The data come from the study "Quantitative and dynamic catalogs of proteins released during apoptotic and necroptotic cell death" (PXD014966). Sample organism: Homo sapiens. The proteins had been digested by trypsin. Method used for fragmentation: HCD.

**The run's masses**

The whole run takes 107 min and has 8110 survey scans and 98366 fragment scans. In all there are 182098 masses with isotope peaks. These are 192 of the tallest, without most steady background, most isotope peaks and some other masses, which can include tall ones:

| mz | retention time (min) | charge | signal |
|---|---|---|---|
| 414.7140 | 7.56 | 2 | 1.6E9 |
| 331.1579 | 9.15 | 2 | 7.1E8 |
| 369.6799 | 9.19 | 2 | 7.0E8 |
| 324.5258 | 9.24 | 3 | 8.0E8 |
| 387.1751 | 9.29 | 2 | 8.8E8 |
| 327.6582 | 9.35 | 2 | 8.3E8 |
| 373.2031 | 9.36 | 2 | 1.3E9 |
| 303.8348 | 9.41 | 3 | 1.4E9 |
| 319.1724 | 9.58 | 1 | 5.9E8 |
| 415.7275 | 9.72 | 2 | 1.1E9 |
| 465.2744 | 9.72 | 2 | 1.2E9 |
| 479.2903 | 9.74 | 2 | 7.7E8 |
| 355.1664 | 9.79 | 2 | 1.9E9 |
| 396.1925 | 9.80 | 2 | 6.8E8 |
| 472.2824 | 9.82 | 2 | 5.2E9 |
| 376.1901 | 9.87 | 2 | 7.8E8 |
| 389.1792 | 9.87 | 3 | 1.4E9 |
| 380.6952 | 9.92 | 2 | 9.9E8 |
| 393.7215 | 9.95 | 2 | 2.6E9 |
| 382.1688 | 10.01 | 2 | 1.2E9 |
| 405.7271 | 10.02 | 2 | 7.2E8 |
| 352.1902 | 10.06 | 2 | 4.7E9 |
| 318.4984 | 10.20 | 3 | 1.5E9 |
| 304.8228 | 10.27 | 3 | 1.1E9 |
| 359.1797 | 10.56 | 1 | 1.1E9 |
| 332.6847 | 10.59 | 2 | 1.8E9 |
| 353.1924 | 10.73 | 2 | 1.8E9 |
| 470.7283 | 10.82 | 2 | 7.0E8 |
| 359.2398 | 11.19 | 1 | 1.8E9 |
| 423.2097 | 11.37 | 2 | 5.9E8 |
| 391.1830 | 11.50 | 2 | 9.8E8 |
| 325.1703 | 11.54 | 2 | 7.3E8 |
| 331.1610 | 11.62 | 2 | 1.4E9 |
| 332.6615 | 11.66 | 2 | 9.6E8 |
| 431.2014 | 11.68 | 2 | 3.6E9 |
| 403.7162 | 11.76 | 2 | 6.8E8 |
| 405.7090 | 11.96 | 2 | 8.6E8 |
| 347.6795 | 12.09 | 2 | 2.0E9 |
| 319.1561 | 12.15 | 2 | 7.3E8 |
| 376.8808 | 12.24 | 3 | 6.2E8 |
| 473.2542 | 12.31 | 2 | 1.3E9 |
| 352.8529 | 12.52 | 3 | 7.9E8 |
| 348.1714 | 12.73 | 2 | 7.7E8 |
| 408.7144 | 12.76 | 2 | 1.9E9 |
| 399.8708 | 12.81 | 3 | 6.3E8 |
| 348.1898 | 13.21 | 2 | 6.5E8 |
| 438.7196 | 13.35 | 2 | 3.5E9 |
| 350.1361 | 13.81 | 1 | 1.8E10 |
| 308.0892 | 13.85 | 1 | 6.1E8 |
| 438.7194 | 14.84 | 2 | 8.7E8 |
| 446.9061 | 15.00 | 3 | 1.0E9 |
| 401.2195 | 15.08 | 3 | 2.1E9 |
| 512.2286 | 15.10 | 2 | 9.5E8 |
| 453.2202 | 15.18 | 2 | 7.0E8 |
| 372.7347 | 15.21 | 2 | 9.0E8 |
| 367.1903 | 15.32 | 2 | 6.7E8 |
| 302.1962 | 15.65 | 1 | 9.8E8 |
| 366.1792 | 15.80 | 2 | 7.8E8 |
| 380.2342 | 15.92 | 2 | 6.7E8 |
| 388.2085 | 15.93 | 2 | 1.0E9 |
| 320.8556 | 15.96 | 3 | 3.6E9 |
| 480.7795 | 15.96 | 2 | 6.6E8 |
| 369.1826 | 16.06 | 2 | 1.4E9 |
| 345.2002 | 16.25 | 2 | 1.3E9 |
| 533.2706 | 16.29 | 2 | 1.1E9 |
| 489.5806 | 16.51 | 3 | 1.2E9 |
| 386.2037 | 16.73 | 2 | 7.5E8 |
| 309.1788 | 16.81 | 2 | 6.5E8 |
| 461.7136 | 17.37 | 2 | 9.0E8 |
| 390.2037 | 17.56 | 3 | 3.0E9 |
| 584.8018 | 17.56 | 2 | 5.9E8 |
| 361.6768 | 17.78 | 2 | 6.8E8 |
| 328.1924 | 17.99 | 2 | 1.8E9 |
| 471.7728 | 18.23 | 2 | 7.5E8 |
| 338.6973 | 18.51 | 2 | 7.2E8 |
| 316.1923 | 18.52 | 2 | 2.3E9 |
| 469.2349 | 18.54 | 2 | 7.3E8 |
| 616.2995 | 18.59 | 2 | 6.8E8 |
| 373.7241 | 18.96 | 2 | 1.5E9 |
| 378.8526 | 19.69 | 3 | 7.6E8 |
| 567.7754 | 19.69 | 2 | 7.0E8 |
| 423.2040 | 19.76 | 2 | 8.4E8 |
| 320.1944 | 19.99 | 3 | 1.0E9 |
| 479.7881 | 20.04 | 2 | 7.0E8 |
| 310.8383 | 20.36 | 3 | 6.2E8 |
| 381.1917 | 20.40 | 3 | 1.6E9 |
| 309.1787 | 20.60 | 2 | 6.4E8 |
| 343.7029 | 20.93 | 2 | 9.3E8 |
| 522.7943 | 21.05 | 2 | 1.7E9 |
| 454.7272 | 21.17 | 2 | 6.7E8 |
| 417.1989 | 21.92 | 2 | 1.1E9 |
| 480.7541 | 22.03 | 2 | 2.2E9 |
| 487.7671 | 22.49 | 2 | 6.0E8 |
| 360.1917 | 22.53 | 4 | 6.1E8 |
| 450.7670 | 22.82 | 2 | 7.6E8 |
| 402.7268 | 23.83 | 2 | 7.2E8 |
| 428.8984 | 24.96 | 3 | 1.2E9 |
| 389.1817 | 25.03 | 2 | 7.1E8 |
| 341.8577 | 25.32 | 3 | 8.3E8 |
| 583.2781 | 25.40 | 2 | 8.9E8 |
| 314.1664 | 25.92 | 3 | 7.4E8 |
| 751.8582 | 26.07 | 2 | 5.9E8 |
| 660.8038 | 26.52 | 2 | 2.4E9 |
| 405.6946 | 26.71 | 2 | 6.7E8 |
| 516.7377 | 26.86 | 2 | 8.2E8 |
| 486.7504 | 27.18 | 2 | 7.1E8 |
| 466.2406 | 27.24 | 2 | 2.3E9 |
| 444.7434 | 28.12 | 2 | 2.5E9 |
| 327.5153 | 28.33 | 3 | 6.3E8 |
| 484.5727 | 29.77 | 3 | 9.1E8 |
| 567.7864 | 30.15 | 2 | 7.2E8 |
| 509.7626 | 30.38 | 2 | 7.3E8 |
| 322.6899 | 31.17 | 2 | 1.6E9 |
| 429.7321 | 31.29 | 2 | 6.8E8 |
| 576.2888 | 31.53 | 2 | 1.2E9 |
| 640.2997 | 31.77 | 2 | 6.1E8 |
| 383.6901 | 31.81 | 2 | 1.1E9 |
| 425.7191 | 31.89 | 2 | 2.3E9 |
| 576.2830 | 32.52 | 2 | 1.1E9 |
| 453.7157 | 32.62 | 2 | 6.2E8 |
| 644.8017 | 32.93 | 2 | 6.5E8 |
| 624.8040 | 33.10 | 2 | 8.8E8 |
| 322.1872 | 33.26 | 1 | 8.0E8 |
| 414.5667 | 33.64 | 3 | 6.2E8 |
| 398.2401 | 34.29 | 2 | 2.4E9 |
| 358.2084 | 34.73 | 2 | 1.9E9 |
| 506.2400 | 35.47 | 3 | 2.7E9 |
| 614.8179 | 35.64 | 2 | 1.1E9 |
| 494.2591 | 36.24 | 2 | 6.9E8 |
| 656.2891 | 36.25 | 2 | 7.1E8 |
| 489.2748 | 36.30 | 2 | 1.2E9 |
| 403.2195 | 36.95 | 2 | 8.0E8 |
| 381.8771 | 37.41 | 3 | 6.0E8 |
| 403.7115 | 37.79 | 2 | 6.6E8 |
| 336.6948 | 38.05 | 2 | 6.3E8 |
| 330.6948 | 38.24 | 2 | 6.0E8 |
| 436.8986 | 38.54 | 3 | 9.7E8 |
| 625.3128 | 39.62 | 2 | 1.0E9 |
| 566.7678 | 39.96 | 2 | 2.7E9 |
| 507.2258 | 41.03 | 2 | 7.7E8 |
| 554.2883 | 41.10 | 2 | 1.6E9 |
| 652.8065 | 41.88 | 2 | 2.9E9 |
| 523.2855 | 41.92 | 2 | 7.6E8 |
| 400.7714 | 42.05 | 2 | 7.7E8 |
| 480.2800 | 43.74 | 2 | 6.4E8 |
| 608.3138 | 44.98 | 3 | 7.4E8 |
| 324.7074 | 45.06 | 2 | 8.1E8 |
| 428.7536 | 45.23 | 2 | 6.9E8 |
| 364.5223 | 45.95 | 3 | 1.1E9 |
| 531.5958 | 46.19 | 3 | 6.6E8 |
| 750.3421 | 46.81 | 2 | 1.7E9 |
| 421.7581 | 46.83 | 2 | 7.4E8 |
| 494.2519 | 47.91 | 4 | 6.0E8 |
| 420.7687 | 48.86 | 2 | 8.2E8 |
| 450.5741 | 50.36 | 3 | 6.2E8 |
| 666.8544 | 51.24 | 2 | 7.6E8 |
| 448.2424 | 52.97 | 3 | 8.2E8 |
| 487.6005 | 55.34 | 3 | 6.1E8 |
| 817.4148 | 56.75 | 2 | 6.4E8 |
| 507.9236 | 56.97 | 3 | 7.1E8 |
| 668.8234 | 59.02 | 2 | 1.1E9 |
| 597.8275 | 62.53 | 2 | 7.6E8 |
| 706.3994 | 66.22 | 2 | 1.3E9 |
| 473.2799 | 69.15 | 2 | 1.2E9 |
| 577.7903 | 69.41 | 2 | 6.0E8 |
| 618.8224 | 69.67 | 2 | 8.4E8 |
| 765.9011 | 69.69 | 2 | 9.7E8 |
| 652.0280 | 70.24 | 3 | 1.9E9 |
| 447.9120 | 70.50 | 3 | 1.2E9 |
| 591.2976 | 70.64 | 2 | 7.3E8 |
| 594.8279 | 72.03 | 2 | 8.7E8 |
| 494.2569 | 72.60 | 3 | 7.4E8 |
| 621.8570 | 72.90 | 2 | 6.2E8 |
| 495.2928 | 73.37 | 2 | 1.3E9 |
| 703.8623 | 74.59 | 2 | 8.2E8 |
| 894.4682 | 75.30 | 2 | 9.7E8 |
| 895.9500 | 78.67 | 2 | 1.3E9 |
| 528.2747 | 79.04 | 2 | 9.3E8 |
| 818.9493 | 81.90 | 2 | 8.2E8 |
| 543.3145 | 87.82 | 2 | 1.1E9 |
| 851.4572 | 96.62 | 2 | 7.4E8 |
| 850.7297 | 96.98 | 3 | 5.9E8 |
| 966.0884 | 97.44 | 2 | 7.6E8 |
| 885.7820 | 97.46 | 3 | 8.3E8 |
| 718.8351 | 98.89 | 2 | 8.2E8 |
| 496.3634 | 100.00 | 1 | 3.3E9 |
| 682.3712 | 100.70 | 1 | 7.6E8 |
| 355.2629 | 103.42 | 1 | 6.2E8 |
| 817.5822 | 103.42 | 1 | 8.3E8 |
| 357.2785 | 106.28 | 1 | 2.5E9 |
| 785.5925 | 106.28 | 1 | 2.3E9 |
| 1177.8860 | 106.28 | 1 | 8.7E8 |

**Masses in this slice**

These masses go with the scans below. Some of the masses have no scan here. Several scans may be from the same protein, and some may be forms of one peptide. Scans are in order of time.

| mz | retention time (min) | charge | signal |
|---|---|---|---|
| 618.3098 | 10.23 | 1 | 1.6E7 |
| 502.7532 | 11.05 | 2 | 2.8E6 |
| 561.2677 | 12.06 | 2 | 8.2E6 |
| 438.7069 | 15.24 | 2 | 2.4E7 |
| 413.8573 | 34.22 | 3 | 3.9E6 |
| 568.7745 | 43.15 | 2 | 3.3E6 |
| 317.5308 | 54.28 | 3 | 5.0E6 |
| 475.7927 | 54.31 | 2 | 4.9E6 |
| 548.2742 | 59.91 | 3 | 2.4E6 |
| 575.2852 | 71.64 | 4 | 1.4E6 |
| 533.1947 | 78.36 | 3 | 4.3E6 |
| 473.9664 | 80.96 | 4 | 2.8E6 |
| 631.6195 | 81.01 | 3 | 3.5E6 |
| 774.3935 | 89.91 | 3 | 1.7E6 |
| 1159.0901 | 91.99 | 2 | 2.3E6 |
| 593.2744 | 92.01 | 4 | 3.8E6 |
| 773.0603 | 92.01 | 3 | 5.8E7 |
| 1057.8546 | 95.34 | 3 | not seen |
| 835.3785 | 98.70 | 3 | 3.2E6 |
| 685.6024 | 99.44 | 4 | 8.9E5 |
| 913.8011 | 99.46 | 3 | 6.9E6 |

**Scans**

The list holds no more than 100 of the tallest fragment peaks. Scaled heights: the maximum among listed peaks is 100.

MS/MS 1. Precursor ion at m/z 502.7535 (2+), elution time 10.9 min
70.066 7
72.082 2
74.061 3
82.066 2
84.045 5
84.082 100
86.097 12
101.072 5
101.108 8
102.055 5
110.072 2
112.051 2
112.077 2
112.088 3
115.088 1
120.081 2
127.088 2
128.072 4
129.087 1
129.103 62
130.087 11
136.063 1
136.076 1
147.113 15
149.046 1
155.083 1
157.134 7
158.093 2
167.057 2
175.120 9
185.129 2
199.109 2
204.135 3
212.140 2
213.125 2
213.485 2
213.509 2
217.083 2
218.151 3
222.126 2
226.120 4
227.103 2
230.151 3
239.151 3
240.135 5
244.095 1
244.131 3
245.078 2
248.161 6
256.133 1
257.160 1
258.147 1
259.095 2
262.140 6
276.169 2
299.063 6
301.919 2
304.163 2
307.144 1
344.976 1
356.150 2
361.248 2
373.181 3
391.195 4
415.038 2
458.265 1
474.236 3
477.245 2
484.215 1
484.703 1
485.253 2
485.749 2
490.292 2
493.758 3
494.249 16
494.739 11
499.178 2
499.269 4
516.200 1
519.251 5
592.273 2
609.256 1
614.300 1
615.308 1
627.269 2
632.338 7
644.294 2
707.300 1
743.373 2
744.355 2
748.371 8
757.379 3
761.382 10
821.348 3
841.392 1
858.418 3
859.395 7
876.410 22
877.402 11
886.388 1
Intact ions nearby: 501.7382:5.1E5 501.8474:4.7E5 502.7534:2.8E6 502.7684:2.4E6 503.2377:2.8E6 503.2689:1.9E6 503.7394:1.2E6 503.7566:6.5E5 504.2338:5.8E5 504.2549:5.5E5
Peptide: KDELQSER
Est. probability: 99%
Marked peaks: 175.120: y1, 304.163: y2, 391.195: y3, 519.251: y4, 632.338: y5, 761.382: y6, 876.410: y7, 244.131: b2, 158.093: y1-NH3, 373.181: y3-H2O, 615.308: y5-NH3, 743.373: y6-H2O, 744.355: y6-NH3, 226.120: b2-H2O, 227.103: b2-NH3, 356.150: b3-NH3, 101.108: a1, 84.045: imm(E-H2O), 84.082: imm(K-NH3), 86.097: imm(L/I), 101.072: imm(Q), 102.055: imm(E), 112.088: imm(R-NH3)
Likely interfering peptide: KQEEELTK (2+, m/z 502.77): 147.113: y1, 248.161: y2, 257.160: b2, 361.248: y3, 490.292: y4, 644.294: b5, 748.371: y6, 757.379: b6, 858.418: b7

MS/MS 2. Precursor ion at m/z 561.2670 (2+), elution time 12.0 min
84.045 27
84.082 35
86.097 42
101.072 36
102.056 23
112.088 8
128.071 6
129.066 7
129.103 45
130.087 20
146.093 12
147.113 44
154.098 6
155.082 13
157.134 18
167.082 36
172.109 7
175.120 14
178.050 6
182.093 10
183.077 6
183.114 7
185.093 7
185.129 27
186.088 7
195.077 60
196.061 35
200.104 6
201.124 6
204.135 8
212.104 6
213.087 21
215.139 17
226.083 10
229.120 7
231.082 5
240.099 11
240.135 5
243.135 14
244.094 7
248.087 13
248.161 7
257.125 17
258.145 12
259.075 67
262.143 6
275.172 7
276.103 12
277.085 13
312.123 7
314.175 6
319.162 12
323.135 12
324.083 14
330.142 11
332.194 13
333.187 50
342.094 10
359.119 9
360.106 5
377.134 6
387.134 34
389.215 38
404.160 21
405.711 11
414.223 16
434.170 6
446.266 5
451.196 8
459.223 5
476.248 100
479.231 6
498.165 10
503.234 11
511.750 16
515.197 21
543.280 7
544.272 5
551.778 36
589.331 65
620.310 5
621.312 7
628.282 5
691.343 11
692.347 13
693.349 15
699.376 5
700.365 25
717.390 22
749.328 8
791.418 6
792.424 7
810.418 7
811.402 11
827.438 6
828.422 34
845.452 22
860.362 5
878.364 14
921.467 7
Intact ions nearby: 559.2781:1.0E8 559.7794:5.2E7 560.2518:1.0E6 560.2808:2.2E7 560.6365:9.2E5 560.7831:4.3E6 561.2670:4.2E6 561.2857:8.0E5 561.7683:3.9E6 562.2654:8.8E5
Peptide: EM[Oxidation]QQLSGGQK
Est. probability: 99%
Marked peaks: 147.113: y1, 275.172: y2, 332.194: y3, 389.215: y4, 476.248: y5, 589.331: y6, 717.390: y7, 845.452: y8, 277.085: b2, 129.103: y1-H2O, 130.087: y1-NH3, 258.145: y2-NH3, 459.223: y5-NH3, 699.376: y7-H2O, 700.365: y7-NH3, 827.438: y8-H2O, 828.422: y8-NH3, 414.223: y8-H2O(2+), 213.087: b2-CH4SO, 259.075: b2-H2O, 387.134: b3-H2O, 515.197: b4-H2O, 628.282: b5-H2O, 102.056: a1, 330.142: int SGGQ, 404.160: int M[Oxidation]QQ, 84.045: imm(E-H2O), 84.082: imm(K-NH3), 86.097: imm(L/I), 101.072: imm(Q)

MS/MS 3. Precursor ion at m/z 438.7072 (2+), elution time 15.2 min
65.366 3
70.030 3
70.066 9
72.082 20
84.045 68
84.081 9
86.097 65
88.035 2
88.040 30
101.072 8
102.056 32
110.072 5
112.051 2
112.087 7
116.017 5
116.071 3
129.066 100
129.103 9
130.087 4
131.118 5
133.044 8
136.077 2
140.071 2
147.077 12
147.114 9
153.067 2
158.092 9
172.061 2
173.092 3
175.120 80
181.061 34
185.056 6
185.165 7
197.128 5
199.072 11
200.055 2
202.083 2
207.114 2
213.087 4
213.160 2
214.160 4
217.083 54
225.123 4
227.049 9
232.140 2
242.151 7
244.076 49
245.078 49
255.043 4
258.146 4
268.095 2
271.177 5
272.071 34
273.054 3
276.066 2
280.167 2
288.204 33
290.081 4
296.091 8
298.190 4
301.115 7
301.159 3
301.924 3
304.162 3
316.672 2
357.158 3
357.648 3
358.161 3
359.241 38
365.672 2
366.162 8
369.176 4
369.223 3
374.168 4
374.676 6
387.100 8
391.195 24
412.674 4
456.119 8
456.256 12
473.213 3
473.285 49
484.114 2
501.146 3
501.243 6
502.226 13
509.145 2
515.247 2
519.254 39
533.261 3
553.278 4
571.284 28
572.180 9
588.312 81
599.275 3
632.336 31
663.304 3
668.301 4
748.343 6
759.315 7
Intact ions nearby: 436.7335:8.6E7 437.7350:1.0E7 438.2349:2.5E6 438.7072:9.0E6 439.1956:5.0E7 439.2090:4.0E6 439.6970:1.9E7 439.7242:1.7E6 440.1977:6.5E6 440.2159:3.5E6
Compared with scan 1, this peptide measures about 128.09 Da lighter. Recurring here: scan 1's y1, y2, y3, y4 and y5.
Peptide: DELQSER
Est. probability: 95%
Marked peaks: 175.120: y1, 304.162: y2, 391.195: y3, 519.254: y4, 632.336: y5, 316.672: y5(2+), 245.078: b2, 358.161: b3, 158.092: y1-NH3, 374.168: y3-NH3, 501.243: y4-H2O, 502.226: y4-NH3, 88.040: a1, 217.083: a2, 84.045: imm(E-H2O), 86.097: imm(L/I), 101.072: imm(Q), 102.056: imm(E), 112.087: imm(R-NH3)

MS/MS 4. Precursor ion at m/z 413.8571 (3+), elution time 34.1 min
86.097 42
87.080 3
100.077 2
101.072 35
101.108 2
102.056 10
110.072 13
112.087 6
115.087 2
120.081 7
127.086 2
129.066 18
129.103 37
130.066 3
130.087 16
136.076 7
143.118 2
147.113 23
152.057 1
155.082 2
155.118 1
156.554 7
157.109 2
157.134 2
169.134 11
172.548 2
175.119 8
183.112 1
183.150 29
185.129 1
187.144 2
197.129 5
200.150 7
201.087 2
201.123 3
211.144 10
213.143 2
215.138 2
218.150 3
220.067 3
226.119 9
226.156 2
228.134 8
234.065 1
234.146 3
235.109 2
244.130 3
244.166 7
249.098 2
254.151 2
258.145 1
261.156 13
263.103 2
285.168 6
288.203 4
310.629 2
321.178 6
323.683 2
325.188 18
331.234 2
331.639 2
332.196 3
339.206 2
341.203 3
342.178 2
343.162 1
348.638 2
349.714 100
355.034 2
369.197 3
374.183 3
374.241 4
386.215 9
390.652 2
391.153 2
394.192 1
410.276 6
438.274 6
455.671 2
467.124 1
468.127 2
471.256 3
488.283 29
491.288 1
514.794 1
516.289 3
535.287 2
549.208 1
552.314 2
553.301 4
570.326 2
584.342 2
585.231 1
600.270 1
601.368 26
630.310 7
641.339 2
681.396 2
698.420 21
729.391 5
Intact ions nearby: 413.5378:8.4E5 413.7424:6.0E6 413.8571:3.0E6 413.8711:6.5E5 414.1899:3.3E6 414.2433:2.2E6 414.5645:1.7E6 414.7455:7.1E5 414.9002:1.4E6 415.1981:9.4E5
Peptide: RQELEAELAK, carrying an iron(III) ion in place of three protons (+52.911 Da) at an undetermined site
Est. probability: 40%
Marked peaks: 147.113: y1, 218.150: y2, 331.234: y3, 285.168: b2, 467.124: b3, 234.065: b3(2+), 390.652: b6(2+), 129.103: y1-H2O, 130.087: y1-NH3, 201.123: y2-NH3, 86.097: imm(L/I), 101.072: imm(Q), 101.108: imm(K), 102.056: imm(E), 112.087: imm(R-NH3)

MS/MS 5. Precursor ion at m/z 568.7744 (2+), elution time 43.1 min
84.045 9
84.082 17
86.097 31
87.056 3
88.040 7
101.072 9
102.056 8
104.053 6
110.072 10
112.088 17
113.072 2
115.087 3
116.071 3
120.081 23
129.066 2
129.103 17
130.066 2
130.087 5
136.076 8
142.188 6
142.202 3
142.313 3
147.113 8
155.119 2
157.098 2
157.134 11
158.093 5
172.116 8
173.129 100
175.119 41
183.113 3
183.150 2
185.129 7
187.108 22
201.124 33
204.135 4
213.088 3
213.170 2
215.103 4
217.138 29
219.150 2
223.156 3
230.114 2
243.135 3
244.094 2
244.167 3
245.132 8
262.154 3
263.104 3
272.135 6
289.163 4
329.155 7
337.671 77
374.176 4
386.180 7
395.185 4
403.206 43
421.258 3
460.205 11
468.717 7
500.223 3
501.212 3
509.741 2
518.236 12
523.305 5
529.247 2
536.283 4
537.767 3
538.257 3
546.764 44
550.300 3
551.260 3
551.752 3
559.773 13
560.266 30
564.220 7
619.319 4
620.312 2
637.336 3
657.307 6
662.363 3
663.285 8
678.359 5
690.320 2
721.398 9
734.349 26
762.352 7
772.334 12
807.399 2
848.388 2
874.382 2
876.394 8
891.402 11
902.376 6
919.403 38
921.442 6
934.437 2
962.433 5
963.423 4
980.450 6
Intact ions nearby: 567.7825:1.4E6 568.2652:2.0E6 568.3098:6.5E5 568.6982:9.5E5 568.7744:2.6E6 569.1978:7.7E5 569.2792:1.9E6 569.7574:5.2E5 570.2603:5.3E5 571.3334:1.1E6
Peptide: TVFDRDNNR
Est. probability: 99%
Marked peaks: 175.119: y1, 289.163: y2, 403.206: y3, 518.236: y4, 337.671: y5(2+), 395.185: y6(2+), 468.717: y7(2+), 201.124: b2, 619.319: b5, 734.349: b6, 848.388: b7, 962.433: b8, 158.093: y1-NH3, 272.135: y2-NH3, 386.180: y3-NH3, 500.223: y4-H2O, 657.307: y5-NH3, 329.155: y5-NH3(2+), 772.334: y6-NH3, 919.403: y7-NH3, 460.205: y7-NH3(2+), 509.741: y8-NH3(2+), 183.113: b2-H2O, 173.129: a2, 934.437: a8, 559.773: precursor-H2O(2+), 560.266: precursor-NH3(2+), 263.104: int FD, 87.056: imm(N), 88.040: imm(D), 112.088: imm(R-NH3), 120.081: imm(F)

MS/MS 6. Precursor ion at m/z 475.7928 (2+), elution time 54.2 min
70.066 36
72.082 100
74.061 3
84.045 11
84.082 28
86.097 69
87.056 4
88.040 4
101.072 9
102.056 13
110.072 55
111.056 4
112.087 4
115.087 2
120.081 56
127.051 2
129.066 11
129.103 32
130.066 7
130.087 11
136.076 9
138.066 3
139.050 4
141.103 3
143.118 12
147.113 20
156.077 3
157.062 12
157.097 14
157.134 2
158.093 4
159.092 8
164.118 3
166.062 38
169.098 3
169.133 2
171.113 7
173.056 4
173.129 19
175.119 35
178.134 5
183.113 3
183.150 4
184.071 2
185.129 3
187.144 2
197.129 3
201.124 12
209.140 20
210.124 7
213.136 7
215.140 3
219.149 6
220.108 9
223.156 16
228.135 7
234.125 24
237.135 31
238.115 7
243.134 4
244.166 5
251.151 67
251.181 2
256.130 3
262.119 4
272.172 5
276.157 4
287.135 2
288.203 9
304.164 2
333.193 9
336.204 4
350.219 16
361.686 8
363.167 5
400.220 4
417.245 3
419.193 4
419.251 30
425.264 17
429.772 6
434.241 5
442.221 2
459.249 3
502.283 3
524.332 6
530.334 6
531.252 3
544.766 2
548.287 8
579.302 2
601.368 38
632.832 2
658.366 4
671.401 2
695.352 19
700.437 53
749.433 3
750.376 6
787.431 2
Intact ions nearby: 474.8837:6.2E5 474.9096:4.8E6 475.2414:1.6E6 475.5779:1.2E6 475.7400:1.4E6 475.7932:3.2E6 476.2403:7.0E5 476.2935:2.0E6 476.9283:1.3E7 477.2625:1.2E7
Peptide: LHVAILER
Est. probability: 99%
Marked peaks: 175.119: y1, 304.164: y2, 417.245: y3, 530.334: y4, 601.368: y5, 700.437: y6, 419.251: y7(2+), 251.151: b2, 350.219: b3, 158.093: y1-NH3, 287.135: y2-NH3, 400.220: y3-NH3, 223.156: a2, 143.118: int VA-CO, 157.134: int AI-CO, 171.113: int VA, 185.129: int AI, 209.140: int HV-CO, 215.140: int LE-CO, 237.135: int HV, 243.134: int LE, 72.082: imm(V), 84.045: imm(E-H2O), 86.097: imm(L/I), 102.056: imm(E), 110.072: imm(H), 112.087: imm(R-NH3)

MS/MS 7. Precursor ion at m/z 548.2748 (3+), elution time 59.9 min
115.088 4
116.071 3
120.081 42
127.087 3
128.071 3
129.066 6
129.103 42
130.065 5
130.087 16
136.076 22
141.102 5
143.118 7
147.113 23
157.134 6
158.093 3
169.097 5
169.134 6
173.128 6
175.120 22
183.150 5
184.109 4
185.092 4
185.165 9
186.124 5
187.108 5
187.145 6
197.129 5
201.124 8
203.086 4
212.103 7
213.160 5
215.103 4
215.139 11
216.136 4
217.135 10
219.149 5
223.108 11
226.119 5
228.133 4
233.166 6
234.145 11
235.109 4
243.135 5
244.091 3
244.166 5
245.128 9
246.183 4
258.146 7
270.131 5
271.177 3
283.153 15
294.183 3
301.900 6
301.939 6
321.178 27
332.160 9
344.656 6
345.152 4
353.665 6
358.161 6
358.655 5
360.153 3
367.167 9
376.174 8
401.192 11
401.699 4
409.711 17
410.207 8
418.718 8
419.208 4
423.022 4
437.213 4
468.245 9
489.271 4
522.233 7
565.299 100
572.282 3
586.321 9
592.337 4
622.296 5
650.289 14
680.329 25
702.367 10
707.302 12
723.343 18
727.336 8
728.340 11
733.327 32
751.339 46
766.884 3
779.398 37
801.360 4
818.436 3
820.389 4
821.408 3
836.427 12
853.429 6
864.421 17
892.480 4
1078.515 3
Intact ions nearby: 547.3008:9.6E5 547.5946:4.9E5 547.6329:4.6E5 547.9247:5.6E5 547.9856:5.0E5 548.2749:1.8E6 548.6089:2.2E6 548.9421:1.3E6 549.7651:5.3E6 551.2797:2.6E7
Peptide: SYRDQTIVDPFSSK
Est. probability: 99%
Marked peaks: 147.113: y1, 234.145: y2, 321.178: y3, 468.245: y4, 565.299: y5, 283.153: y5(2+), 680.329: y6, 779.398: y7, 892.480: y8, 522.233: b4, 650.289: b5, 751.339: b6, 376.174: b6(2+), 864.421: b7, 1078.515: b9, 129.103: y1-H2O, 130.087: y1-NH3, 216.136: y2-H2O, 733.327: b6-H2O, 367.167: b6-H2O(2+), 223.108: a2, 622.296: a5, 723.343: a6, 836.427: a7, 185.165: int IV-CO, 187.108: int VD-CO, 187.145: int TI-CO, 197.129: int TI-H2O, 213.160: int IV, 215.103: int VD, 215.139: int TI, 217.135: int PF-CO, 235.109: int FS, 244.091: int DQ, 245.128: int PF, 332.160: int PFS, 120.081: imm(F), 136.076: imm(Y)

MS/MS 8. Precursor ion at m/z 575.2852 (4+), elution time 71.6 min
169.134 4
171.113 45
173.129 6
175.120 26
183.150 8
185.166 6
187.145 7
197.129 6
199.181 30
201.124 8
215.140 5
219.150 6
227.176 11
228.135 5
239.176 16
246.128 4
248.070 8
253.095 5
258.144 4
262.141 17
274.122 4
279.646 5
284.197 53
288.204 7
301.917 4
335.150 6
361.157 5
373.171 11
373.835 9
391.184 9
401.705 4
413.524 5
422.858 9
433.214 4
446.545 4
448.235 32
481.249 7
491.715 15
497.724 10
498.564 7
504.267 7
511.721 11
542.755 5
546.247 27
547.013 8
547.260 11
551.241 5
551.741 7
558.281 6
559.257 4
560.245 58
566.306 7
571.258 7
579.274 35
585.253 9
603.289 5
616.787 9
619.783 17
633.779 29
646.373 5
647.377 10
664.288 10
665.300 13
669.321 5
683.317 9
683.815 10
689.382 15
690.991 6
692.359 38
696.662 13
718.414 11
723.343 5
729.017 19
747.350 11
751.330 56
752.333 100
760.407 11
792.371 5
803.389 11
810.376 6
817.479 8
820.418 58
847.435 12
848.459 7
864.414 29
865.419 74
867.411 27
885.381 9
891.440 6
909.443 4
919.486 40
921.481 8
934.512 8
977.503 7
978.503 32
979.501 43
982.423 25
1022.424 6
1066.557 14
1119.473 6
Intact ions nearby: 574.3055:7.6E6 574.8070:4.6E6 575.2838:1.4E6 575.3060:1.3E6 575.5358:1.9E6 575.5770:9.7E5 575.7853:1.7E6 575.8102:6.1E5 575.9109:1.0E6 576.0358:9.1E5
Peptide: LPGQERPSDDHFVQIMC[Carbamidomethyl]IR
Est. probability: 99%
Marked peaks: 175.120: y1, 288.204: y2, 448.235: y3, 579.274: y4, 692.359: y5, 820.418: y6, 919.486: y7, 1066.557: y8, 696.662: y17(3+), 729.017: y18(3+), 547.013: y18(4+), 616.787: b11(2+), 803.389: y6-NH3, 760.407: b7-H2O, 183.150: a2, 547.260: y18(4+) 13C
Likely interfering peptide: GLLLSC[Carbamidomethyl]IEDK (2+, m/z 574.31): 171.113: b2, 262.141: y2, 284.197: b3, 391.184: y3, 504.267: y4, 751.330: y6, 864.414: y7, 977.503: y8

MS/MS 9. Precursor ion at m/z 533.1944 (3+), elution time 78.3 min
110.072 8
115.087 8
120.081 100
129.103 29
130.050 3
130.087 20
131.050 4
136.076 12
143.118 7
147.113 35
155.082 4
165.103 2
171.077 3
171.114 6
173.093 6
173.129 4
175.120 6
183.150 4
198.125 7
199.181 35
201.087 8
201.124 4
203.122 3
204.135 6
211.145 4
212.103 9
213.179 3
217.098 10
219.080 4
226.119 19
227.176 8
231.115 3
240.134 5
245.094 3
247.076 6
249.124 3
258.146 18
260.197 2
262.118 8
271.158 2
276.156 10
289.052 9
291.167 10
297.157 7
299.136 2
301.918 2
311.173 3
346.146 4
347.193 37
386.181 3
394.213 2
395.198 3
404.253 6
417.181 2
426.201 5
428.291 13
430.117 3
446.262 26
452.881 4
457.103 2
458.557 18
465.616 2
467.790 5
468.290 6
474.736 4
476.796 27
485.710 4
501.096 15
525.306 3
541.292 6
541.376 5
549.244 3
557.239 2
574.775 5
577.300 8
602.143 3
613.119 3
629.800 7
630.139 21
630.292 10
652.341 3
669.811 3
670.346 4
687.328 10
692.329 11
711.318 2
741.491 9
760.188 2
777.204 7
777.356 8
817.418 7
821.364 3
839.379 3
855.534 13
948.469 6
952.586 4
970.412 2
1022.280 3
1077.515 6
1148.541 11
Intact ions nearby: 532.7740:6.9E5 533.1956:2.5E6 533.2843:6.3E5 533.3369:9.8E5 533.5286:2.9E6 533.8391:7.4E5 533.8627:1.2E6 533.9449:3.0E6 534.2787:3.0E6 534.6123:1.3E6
Peptide: FNADEFEDMVAEK with an iron(III) ion in place of three protons (+52.911 Da) (unlocalised)
Est. probability: 90%
Marked peaks: 147.113: y1, 276.156: y2, 347.193: y3, 446.262: y4, 577.300: y5, 692.329: y6, 821.364: y7, 549.244: y9(2+), 262.118: b2, 501.096: b4, 630.139: b5, 777.204: b6, 129.103: y1-H2O, 130.087: y1-NH3, 258.146: y2-H2O, 245.094: b2-NH3, 613.119: b5-NH3, 760.188: b6-NH3, 602.143: a5, 346.146: int DMV, 417.181: int DMVA, 120.081: imm(F)

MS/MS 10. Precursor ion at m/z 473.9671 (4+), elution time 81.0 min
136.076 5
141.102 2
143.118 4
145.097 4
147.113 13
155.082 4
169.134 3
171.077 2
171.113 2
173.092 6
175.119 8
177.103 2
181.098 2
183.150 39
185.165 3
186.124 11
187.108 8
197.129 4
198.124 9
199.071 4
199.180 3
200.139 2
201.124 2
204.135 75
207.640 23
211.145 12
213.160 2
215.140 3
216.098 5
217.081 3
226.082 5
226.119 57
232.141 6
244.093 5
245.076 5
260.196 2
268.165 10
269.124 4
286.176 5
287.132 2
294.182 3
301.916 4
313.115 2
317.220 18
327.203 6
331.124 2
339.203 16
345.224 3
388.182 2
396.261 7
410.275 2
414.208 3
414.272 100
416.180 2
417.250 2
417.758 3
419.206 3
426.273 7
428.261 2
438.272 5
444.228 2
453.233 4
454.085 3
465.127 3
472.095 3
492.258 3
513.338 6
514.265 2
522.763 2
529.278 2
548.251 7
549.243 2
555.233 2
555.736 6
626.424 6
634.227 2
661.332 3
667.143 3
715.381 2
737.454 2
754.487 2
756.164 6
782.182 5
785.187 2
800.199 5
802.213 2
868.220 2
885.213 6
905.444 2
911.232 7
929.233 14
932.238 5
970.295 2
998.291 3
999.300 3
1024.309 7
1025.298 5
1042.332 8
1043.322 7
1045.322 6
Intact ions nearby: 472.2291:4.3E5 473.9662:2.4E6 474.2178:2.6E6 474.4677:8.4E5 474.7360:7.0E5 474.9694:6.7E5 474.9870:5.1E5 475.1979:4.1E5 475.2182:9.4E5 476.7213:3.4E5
Peptide: ATNESEDEIPQLVPIGK + an iron(III) ion in place of three protons (+52.911 Da) (site open)
Est. probability: 90%
Marked peaks: 147.113: y1, 204.135: y2, 317.220: y3, 414.272: y4, 207.640: y4(2+), 513.338: y5, 626.424: y6, 754.487: y7, 426.273: y8(2+), 173.092: b2, 287.132: b3, 416.180: b4, 800.199: b7, 929.233: b8, 1042.332: b9, 186.124: y2-H2O, 187.108: y2-NH3, 396.261: y4-H2O, 737.454: y7-NH3, 417.758: y8-NH3(2+), 155.082: b2-H2O, 269.124: b3-H2O, 667.143: b6-H2O, 782.182: b7-H2O, 911.232: b8-H2O, 1024.309: b9-H2O, 1025.298: b9-NH3, 145.097: a2, 388.182: a4, 143.118: int IG-CO, 169.134: int VP-CO, 171.113: int IG, 183.150: int IP-CO, 185.165: int LV-CO, 197.129: int VP, 198.124: int PQ-CO, 199.071: int ES-H2O, 211.145: int IP, 213.160: int LV, 216.098: int TN, 217.081: int ES, 226.082: int NE-H2O, 226.119: int PQ, 244.093: int NE, 245.076: int DE, 268.165: int PIG, 313.115: int NES-H2O, 331.124: int NES, 339.203: int IPQ, 438.272: int PQLV

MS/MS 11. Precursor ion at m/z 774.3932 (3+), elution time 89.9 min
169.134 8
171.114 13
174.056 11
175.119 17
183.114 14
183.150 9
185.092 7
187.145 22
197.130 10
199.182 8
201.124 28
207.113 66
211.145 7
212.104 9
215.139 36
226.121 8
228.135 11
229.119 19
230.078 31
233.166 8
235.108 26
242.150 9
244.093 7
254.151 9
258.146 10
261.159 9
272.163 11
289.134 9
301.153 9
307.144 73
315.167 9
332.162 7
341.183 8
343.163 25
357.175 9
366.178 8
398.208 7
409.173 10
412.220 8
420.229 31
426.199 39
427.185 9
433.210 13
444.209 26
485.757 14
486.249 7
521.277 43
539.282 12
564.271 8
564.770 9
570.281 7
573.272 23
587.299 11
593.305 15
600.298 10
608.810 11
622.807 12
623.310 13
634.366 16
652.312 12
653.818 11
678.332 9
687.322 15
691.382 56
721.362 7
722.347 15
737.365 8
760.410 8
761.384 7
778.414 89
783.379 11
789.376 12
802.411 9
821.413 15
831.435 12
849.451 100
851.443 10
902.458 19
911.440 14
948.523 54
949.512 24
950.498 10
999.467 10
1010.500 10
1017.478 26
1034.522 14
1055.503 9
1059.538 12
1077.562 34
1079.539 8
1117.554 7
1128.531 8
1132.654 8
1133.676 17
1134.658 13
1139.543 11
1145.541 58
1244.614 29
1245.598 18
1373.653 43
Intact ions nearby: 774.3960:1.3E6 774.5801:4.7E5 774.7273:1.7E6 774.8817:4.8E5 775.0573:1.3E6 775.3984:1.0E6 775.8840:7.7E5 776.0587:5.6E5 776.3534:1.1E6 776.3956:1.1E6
Peptide: AYW[Trp->Kynurenin]QVHLDQVEVASGLTLC[Carbamidomethyl]K
Est. probability: 85%
Marked peaks: 307.144: y2, 420.229: y3, 521.277: y4, 634.366: y5, 691.382: y6, 778.414: y7, 849.451: y8, 948.523: y9, 1077.562: y10, 539.282: y10(2+), 235.108: b2, 652.312: b5, 789.376: b6, 902.458: b7, 1017.478: b8, 1145.541: b9, 573.272: b9(2+), 1244.614: b10, 622.807: b10(2+), 1373.653: b11, 687.322: b11(2+), 289.134: y2-H2O, 760.410: y7-H2O, 761.384: y7-NH3, 831.435: y8-H2O, 999.467: b8-H2O, 564.271: b9-H2O(2+), 678.332: b11-H2O(2+), 207.113: a2, 171.114: int VA, 187.145: int LT-CO, 197.130: int LT-H2O, 201.124: int LD-CO, 215.139: int LT, 228.135: int QV, 229.119: int LD, 244.093: int DQ, 254.151: int GLT-H2O, 258.146: int VAS, 272.163: int GLT, 315.167: int VASG, 343.163: int DQV, 357.175: int LDQ, 366.178: int HLD, 564.770: b9-H2O(2+) 13C, 623.310: b10(2+) 13C

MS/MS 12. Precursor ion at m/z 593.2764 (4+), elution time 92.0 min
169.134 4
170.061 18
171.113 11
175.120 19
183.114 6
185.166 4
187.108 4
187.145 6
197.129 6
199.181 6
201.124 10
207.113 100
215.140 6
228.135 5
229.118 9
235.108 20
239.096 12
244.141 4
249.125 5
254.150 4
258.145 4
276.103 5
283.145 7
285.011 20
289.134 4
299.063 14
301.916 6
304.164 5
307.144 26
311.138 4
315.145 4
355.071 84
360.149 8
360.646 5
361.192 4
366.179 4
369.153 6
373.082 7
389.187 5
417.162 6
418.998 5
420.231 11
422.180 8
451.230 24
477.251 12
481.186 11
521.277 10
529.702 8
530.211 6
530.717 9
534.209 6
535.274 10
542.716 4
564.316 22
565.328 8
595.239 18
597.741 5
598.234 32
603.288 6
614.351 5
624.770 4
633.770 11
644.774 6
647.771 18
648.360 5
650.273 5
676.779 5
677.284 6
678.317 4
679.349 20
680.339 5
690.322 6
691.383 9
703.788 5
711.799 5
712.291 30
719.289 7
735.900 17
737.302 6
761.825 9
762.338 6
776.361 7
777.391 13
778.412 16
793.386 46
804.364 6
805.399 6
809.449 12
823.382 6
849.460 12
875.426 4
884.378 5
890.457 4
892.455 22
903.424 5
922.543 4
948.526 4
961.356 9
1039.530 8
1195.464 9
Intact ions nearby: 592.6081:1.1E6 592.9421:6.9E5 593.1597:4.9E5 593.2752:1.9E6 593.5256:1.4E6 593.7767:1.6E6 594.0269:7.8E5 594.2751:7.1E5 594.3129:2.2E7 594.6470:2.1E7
Peptide: AYWQVHLDQVEVASGLTLC[Carbamidomethyl]K with an iron(III) ion in place of three protons (+52.911 Da); the site is not settled
Est. probability: 40%
Marked peaks: 307.144: y2, 420.231: y3, 521.277: y4, 691.383: y6, 778.412: y7, 849.460: y8, 948.526: y9, 235.108: b2, 597.741: b9(2+), 711.799: b11(2+), 289.134: y2-H2O, 207.113: a2

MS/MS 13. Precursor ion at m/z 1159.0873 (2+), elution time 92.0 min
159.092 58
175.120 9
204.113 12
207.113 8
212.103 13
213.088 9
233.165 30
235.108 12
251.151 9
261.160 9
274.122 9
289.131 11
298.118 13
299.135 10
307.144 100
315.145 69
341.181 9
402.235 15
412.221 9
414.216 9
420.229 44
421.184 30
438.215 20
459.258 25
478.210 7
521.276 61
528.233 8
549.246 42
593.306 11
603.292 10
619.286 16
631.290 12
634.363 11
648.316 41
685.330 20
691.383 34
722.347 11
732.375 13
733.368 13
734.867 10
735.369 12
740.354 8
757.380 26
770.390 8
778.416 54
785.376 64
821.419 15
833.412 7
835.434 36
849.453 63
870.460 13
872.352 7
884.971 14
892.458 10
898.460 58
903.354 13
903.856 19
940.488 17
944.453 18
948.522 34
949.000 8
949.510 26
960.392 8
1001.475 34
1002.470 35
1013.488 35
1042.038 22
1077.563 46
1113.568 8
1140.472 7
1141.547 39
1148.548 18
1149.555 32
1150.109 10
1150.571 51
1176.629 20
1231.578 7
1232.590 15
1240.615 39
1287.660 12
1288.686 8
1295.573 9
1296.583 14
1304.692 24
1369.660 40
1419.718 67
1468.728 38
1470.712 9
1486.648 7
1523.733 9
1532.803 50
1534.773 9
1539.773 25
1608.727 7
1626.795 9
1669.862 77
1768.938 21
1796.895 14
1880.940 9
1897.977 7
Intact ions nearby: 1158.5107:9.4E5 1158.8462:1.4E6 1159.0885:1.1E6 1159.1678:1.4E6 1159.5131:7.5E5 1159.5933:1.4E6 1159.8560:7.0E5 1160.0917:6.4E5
Against scan 11, the neutral mass is about 4.00 Da lighter. Shared peaks include that scan's y3, y4, y5, y6, y7, y8, y9 and y10. Moved by the same mass: that scan's b5 to 648.316, b6 to 785.376, b7 to 898.460, b8 to 1013.488, b9 to 1141.547.
Peptide: AYWQVHLDQVEVASGLTLC[Carbamidomethyl]K
Est. probability: 99%
Marked peaks: 307.144: y2, 420.229: y3, 521.276: y4, 634.363: y5, 691.383: y6, 778.416: y7, 849.453: y8, 948.522: y9, 1077.563: y10, 1176.629: y11, 1304.692: y12, 1419.718: y13, 1532.803: y14, 1669.862: y15, 835.434: y15(2+), 1768.938: y16, 884.971: y16(2+), 949.000: y17(2+), 1042.038: y18(2+), 235.108: b2, 421.184: b3, 549.246: b4, 648.316: b5, 785.376: b6, 898.460: b7, 1013.488: b8, 1141.547: b9, 1240.615: b10, 1369.660: b11, 685.330: b11(2+), 1468.728: b12, 734.867: b12(2+), 1539.773: b13, 770.390: b13(2+), 1626.795: b14, 1796.895: b16, 1287.660: y12-NH3, 631.290: b5-NH3, 833.412: b15-H2O(2+), 207.113: a2, 757.380: a6, 870.460: a7, 1150.571: precursor-NH3(2+), 251.151: int HL, 274.122: int LC[Carbamidomethyl], 315.145: int WQ, 414.216: int WQV, 478.210: int YWQ, 159.092: imm(W), 735.369: b12(2+) 13C

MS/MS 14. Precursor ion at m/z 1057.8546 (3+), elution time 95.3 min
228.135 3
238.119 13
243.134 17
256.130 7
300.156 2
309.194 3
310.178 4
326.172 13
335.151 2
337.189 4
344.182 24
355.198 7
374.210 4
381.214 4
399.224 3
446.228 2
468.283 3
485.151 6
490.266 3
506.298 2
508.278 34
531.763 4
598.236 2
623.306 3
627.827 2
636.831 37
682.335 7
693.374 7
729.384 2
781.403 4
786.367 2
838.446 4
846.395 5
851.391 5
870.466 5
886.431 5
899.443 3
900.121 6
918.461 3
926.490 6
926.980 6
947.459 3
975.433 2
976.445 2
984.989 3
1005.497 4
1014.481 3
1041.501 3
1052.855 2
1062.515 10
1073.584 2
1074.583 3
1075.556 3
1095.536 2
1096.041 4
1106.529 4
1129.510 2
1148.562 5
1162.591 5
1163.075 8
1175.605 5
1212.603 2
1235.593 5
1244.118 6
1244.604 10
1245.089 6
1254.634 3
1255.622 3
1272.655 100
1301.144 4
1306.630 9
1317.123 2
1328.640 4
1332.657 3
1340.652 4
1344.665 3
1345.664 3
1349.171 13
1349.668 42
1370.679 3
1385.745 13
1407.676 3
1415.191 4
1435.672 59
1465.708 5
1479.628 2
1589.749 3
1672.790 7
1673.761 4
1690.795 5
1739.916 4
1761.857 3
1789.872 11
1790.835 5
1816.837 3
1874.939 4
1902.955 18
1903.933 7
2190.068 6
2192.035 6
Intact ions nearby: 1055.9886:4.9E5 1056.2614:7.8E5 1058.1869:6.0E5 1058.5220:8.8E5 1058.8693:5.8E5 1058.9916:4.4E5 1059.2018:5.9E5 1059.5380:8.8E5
Peptide: LETMPLYLEDDIRPDIKDDIYDPTYK
Est. probability: 99%
Marked peaks: 310.178: y2, 508.278: y4, 623.306: y5, 786.367: y6, 899.443: y7, 1014.481: y8, 1129.510: y9, 1370.679: y11, 926.490: y15(2+), 1041.501: y17(2+), 1244.118: y20(2+), 1349.171: y22(2+), 243.134: b2, 344.182: b3, 1332.657: b22(2+), 490.266: y4-H2O, 1235.593: y20-NH3(2+), 1340.652: y22-NH3(2+), 326.172: b3-H2O, 374.210: int PLY, 1349.668: y22(2+) 13C

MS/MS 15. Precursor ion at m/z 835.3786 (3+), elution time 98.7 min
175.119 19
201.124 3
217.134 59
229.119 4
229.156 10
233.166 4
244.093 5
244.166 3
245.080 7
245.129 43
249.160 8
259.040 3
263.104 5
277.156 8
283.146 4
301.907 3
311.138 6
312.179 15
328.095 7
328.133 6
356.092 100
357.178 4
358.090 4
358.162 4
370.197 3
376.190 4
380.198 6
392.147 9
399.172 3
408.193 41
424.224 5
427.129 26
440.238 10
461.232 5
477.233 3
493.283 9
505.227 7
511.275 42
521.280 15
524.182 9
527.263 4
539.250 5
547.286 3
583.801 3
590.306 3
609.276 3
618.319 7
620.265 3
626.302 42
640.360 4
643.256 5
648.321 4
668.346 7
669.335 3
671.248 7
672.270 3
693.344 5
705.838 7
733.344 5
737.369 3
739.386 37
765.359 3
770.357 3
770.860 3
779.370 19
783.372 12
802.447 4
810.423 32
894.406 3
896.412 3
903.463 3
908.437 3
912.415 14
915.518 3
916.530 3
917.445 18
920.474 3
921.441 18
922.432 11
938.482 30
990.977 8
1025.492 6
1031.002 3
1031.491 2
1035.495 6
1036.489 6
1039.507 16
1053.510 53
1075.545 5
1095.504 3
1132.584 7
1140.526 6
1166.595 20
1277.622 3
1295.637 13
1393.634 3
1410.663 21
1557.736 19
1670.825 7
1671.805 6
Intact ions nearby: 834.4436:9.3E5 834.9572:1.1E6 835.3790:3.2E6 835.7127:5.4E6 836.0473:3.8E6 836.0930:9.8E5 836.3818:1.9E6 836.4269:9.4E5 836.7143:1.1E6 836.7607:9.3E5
Peptide: C[Pyro-carbamidomethyl]DPAPFYLFDEIDQALDAQHR
Est. probability: 75%
Marked peaks: 175.119: y1, 312.179: y2, 440.238: y3, 511.275: y4, 626.302: y5, 739.386: y6, 370.197: y6(2+), 810.423: y7, 938.482: y8, 1053.510: y9, 527.263: y9(2+), 1166.595: y10, 583.801: y10(2+), 1295.637: y11, 648.321: y11(2+), 1410.663: y12, 705.838: y12(2+), 1557.736: y13, 779.370: y13(2+), 1670.825: y14, 917.445: y15(2+), 990.977: y16(2+), 1039.507: y17(2+), 259.040: b2, 356.092: b3, 427.129: b4, 524.182: b5, 671.248: b6, 609.276: y5-NH3, 920.474: y8-H2O, 461.232: y8-NH3(2+), 1035.495: y9-H2O, 1036.489: y9-NH3, 1277.622: y11-H2O, 1393.634: y12-NH3, 770.860: y13-NH3(2+), 908.437: y15-H2O(2+), 328.095: a3, 643.256: a6, 201.124: int ID-CO, 217.134: int PF-CO, 229.119: int ID, 244.093: int DQ, 245.080: int DE, 245.129: int PF, 249.160: int YL-CO, 263.104: int FD, 277.156: int YL, 283.146: int FY-CO, 311.138: int FY, 357.178: int IDQ, 358.162: int DEI, 376.190: int LFD, 392.147: int FDE, 408.193: int PFY, 424.224: int FYL, 521.280: int PFYL, 539.250: int YLFD, 668.346: int PFYLF, 783.372: int PFYLFD

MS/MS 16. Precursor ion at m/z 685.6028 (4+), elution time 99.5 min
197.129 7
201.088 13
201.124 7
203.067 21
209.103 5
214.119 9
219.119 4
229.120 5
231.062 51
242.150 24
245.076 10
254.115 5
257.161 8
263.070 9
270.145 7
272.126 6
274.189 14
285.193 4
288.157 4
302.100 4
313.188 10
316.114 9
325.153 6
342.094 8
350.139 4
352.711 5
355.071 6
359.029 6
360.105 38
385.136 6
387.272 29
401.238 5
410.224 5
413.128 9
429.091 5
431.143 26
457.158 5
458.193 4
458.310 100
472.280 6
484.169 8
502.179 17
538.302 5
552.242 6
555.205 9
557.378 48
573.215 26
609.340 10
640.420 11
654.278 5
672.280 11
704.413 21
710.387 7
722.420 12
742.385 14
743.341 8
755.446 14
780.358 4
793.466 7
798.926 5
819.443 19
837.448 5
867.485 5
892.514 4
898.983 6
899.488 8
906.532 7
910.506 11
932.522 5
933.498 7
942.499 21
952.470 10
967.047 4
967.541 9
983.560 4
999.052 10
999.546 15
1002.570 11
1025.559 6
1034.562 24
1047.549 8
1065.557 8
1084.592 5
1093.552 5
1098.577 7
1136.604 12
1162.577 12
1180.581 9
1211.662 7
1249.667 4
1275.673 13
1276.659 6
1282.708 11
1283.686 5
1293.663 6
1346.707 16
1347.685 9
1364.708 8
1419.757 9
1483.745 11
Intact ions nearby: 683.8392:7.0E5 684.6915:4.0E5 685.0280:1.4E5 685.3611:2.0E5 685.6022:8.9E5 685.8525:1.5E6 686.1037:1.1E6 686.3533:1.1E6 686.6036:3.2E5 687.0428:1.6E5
Peptide: DDEAAAVALSSLIHALDDLDM[Oxidation]VAIVR
Est. probability: 99%
Marked peaks: 274.189: y2, 387.272: y3, 458.310: y4, 557.378: y5, 704.413: y6, 352.711: y6(2+), 819.443: y7, 410.224: y7(2+), 932.522: y8, 1047.549: y9, 1162.577: y10, 1275.673: y11, 1346.707: y12, 1483.745: y13, 742.385: y13(2+), 798.926: y14(2+), 898.983: y16(2+), 942.499: y17(2+), 999.052: y18(2+), 1034.562: y19(2+), 231.062: b2, 360.105: b3, 431.143: b4, 502.179: b5, 573.215: b6, 672.280: b7, 257.161: y2-NH3, 640.420: y6-CH4SO, 755.446: y7-CH4SO, 983.560: y9-CH4SO, 1098.577: y10-CH4SO, 1211.662: y11-CH4SO, 1282.708: y12-CH4SO, 1419.757: y13-CH4SO, 710.387: y13-CH4SO(2+), 910.506: y17-CH4SO(2+), 933.498: y17-H2O(2+), 967.047: y18-CH4SO(2+), 1025.559: y19-H2O(2+), 342.094: b3-H2O, 413.128: b4-H2O, 484.169: b5-H2O, 555.205: b6-H2O, 654.278: b7-H2O, 203.067: a2, 201.088: int EA, 201.124: int LS, 209.103: int HA, 214.119: int AAA, 229.120: int LD, 242.150: int AAV, 245.076: int DE, 254.115: int EAA-H2O, 263.070: int DM[Oxidation], 270.145: int LSS-H2O, 272.126: int EAA, 288.157: int LSS, 313.188: int AAAV, 316.114: int DEA, 401.238: int LSSL, 899.488: y16(2+) 13C, 967.541: y18-CH4SO(2+) 13C, 999.546: y18(2+) 13C

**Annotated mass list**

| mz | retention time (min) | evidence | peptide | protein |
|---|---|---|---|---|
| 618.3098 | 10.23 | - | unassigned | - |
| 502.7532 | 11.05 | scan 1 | KDELQSER | SMC3 |
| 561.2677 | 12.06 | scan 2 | EM[Oxidation]QQLSGGQK | SMC3 |
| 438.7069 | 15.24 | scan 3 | DELQSER | SMC3 |
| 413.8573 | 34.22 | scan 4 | RQELEAELAK, carrying an iron(III) ion in place of three protons (+52.911 Da) at an undetermined site (only a guess) | PLEC, if the peptide is right |
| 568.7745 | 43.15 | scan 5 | TVFDRDNNR | CTSD |
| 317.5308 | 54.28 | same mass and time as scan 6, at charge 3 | LHVAILER | PLEC |
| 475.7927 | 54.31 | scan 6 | LHVAILER | PLEC |
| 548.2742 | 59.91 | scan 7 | SYRDQTIVDPFSSK | SMC3 |
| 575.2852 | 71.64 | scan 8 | LPGQERPSDDHFVQIMC[Carbamidomethyl]IR | PATL1 |
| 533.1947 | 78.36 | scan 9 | FNADEFEDMVAEK and an iron(III) ion in place of three protons (+52.911 Da), position not fixed by the fragments | RPL10 |
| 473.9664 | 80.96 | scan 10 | ATNESEDEIPQLVPIGK, carrying an iron(III) ion in place of three protons (+52.911 Da) at an undetermined site | RSL1D1 |
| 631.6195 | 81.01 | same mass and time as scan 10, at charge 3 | ATNESEDEIPQLVPIGK with an iron(III) ion in place of three protons (+52.911 Da) (unlocalised) | RSL1D1 |
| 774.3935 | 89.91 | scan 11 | AYW[Trp->Kynurenin]QVHLDQVEVASGLTLC[Carbamidomethyl]K | CTSD |
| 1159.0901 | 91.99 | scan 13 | AYWQVHLDQVEVASGLTLC[Carbamidomethyl]K | CTSD |
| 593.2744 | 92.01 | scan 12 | AYWQVHLDQVEVASGLTLC[Carbamidomethyl]K plus an iron(III) ion in place of three protons (+52.911 Da), site not determined (only a guess) | CTSD, if the peptide is right |
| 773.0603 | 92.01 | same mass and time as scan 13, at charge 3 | AYWQVHLDQVEVASGLTLC[Carbamidomethyl]K | CTSD |
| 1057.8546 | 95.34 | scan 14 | LETMPLYLEDDIRPDIKDDIYDPTYK | SCD |
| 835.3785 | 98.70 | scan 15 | C[Pyro-carbamidomethyl]DPAPFYLFDEIDQALDAQHR (uncertain) | SMC3, if the peptide is right |
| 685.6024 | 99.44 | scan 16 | DDEAAAVALSSLIHALDDLDM[Oxidation]VAIVR | XRCC5 |
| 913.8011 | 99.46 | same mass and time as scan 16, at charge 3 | DDEAAAVALSSLIHALDDLDM[Oxidation]VAIVR | XRCC5 |

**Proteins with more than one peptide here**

- Scans 1, 2, 3 and 7: 4 peptides of Structural maintenance of chromosomes protein 3 (SMC3, Q9UQE7). These scans cover residues 13-26, 462-469 and 1111-1120 of its 1217 residues. Scan 15 may belong here too.
- Scans 5, 11 and 13: 2 peptides of Cathepsin D (CTSD, P07339). These scans cover residues 268-287 and 395-403 of its 412 residues. Scan 12 may belong here too.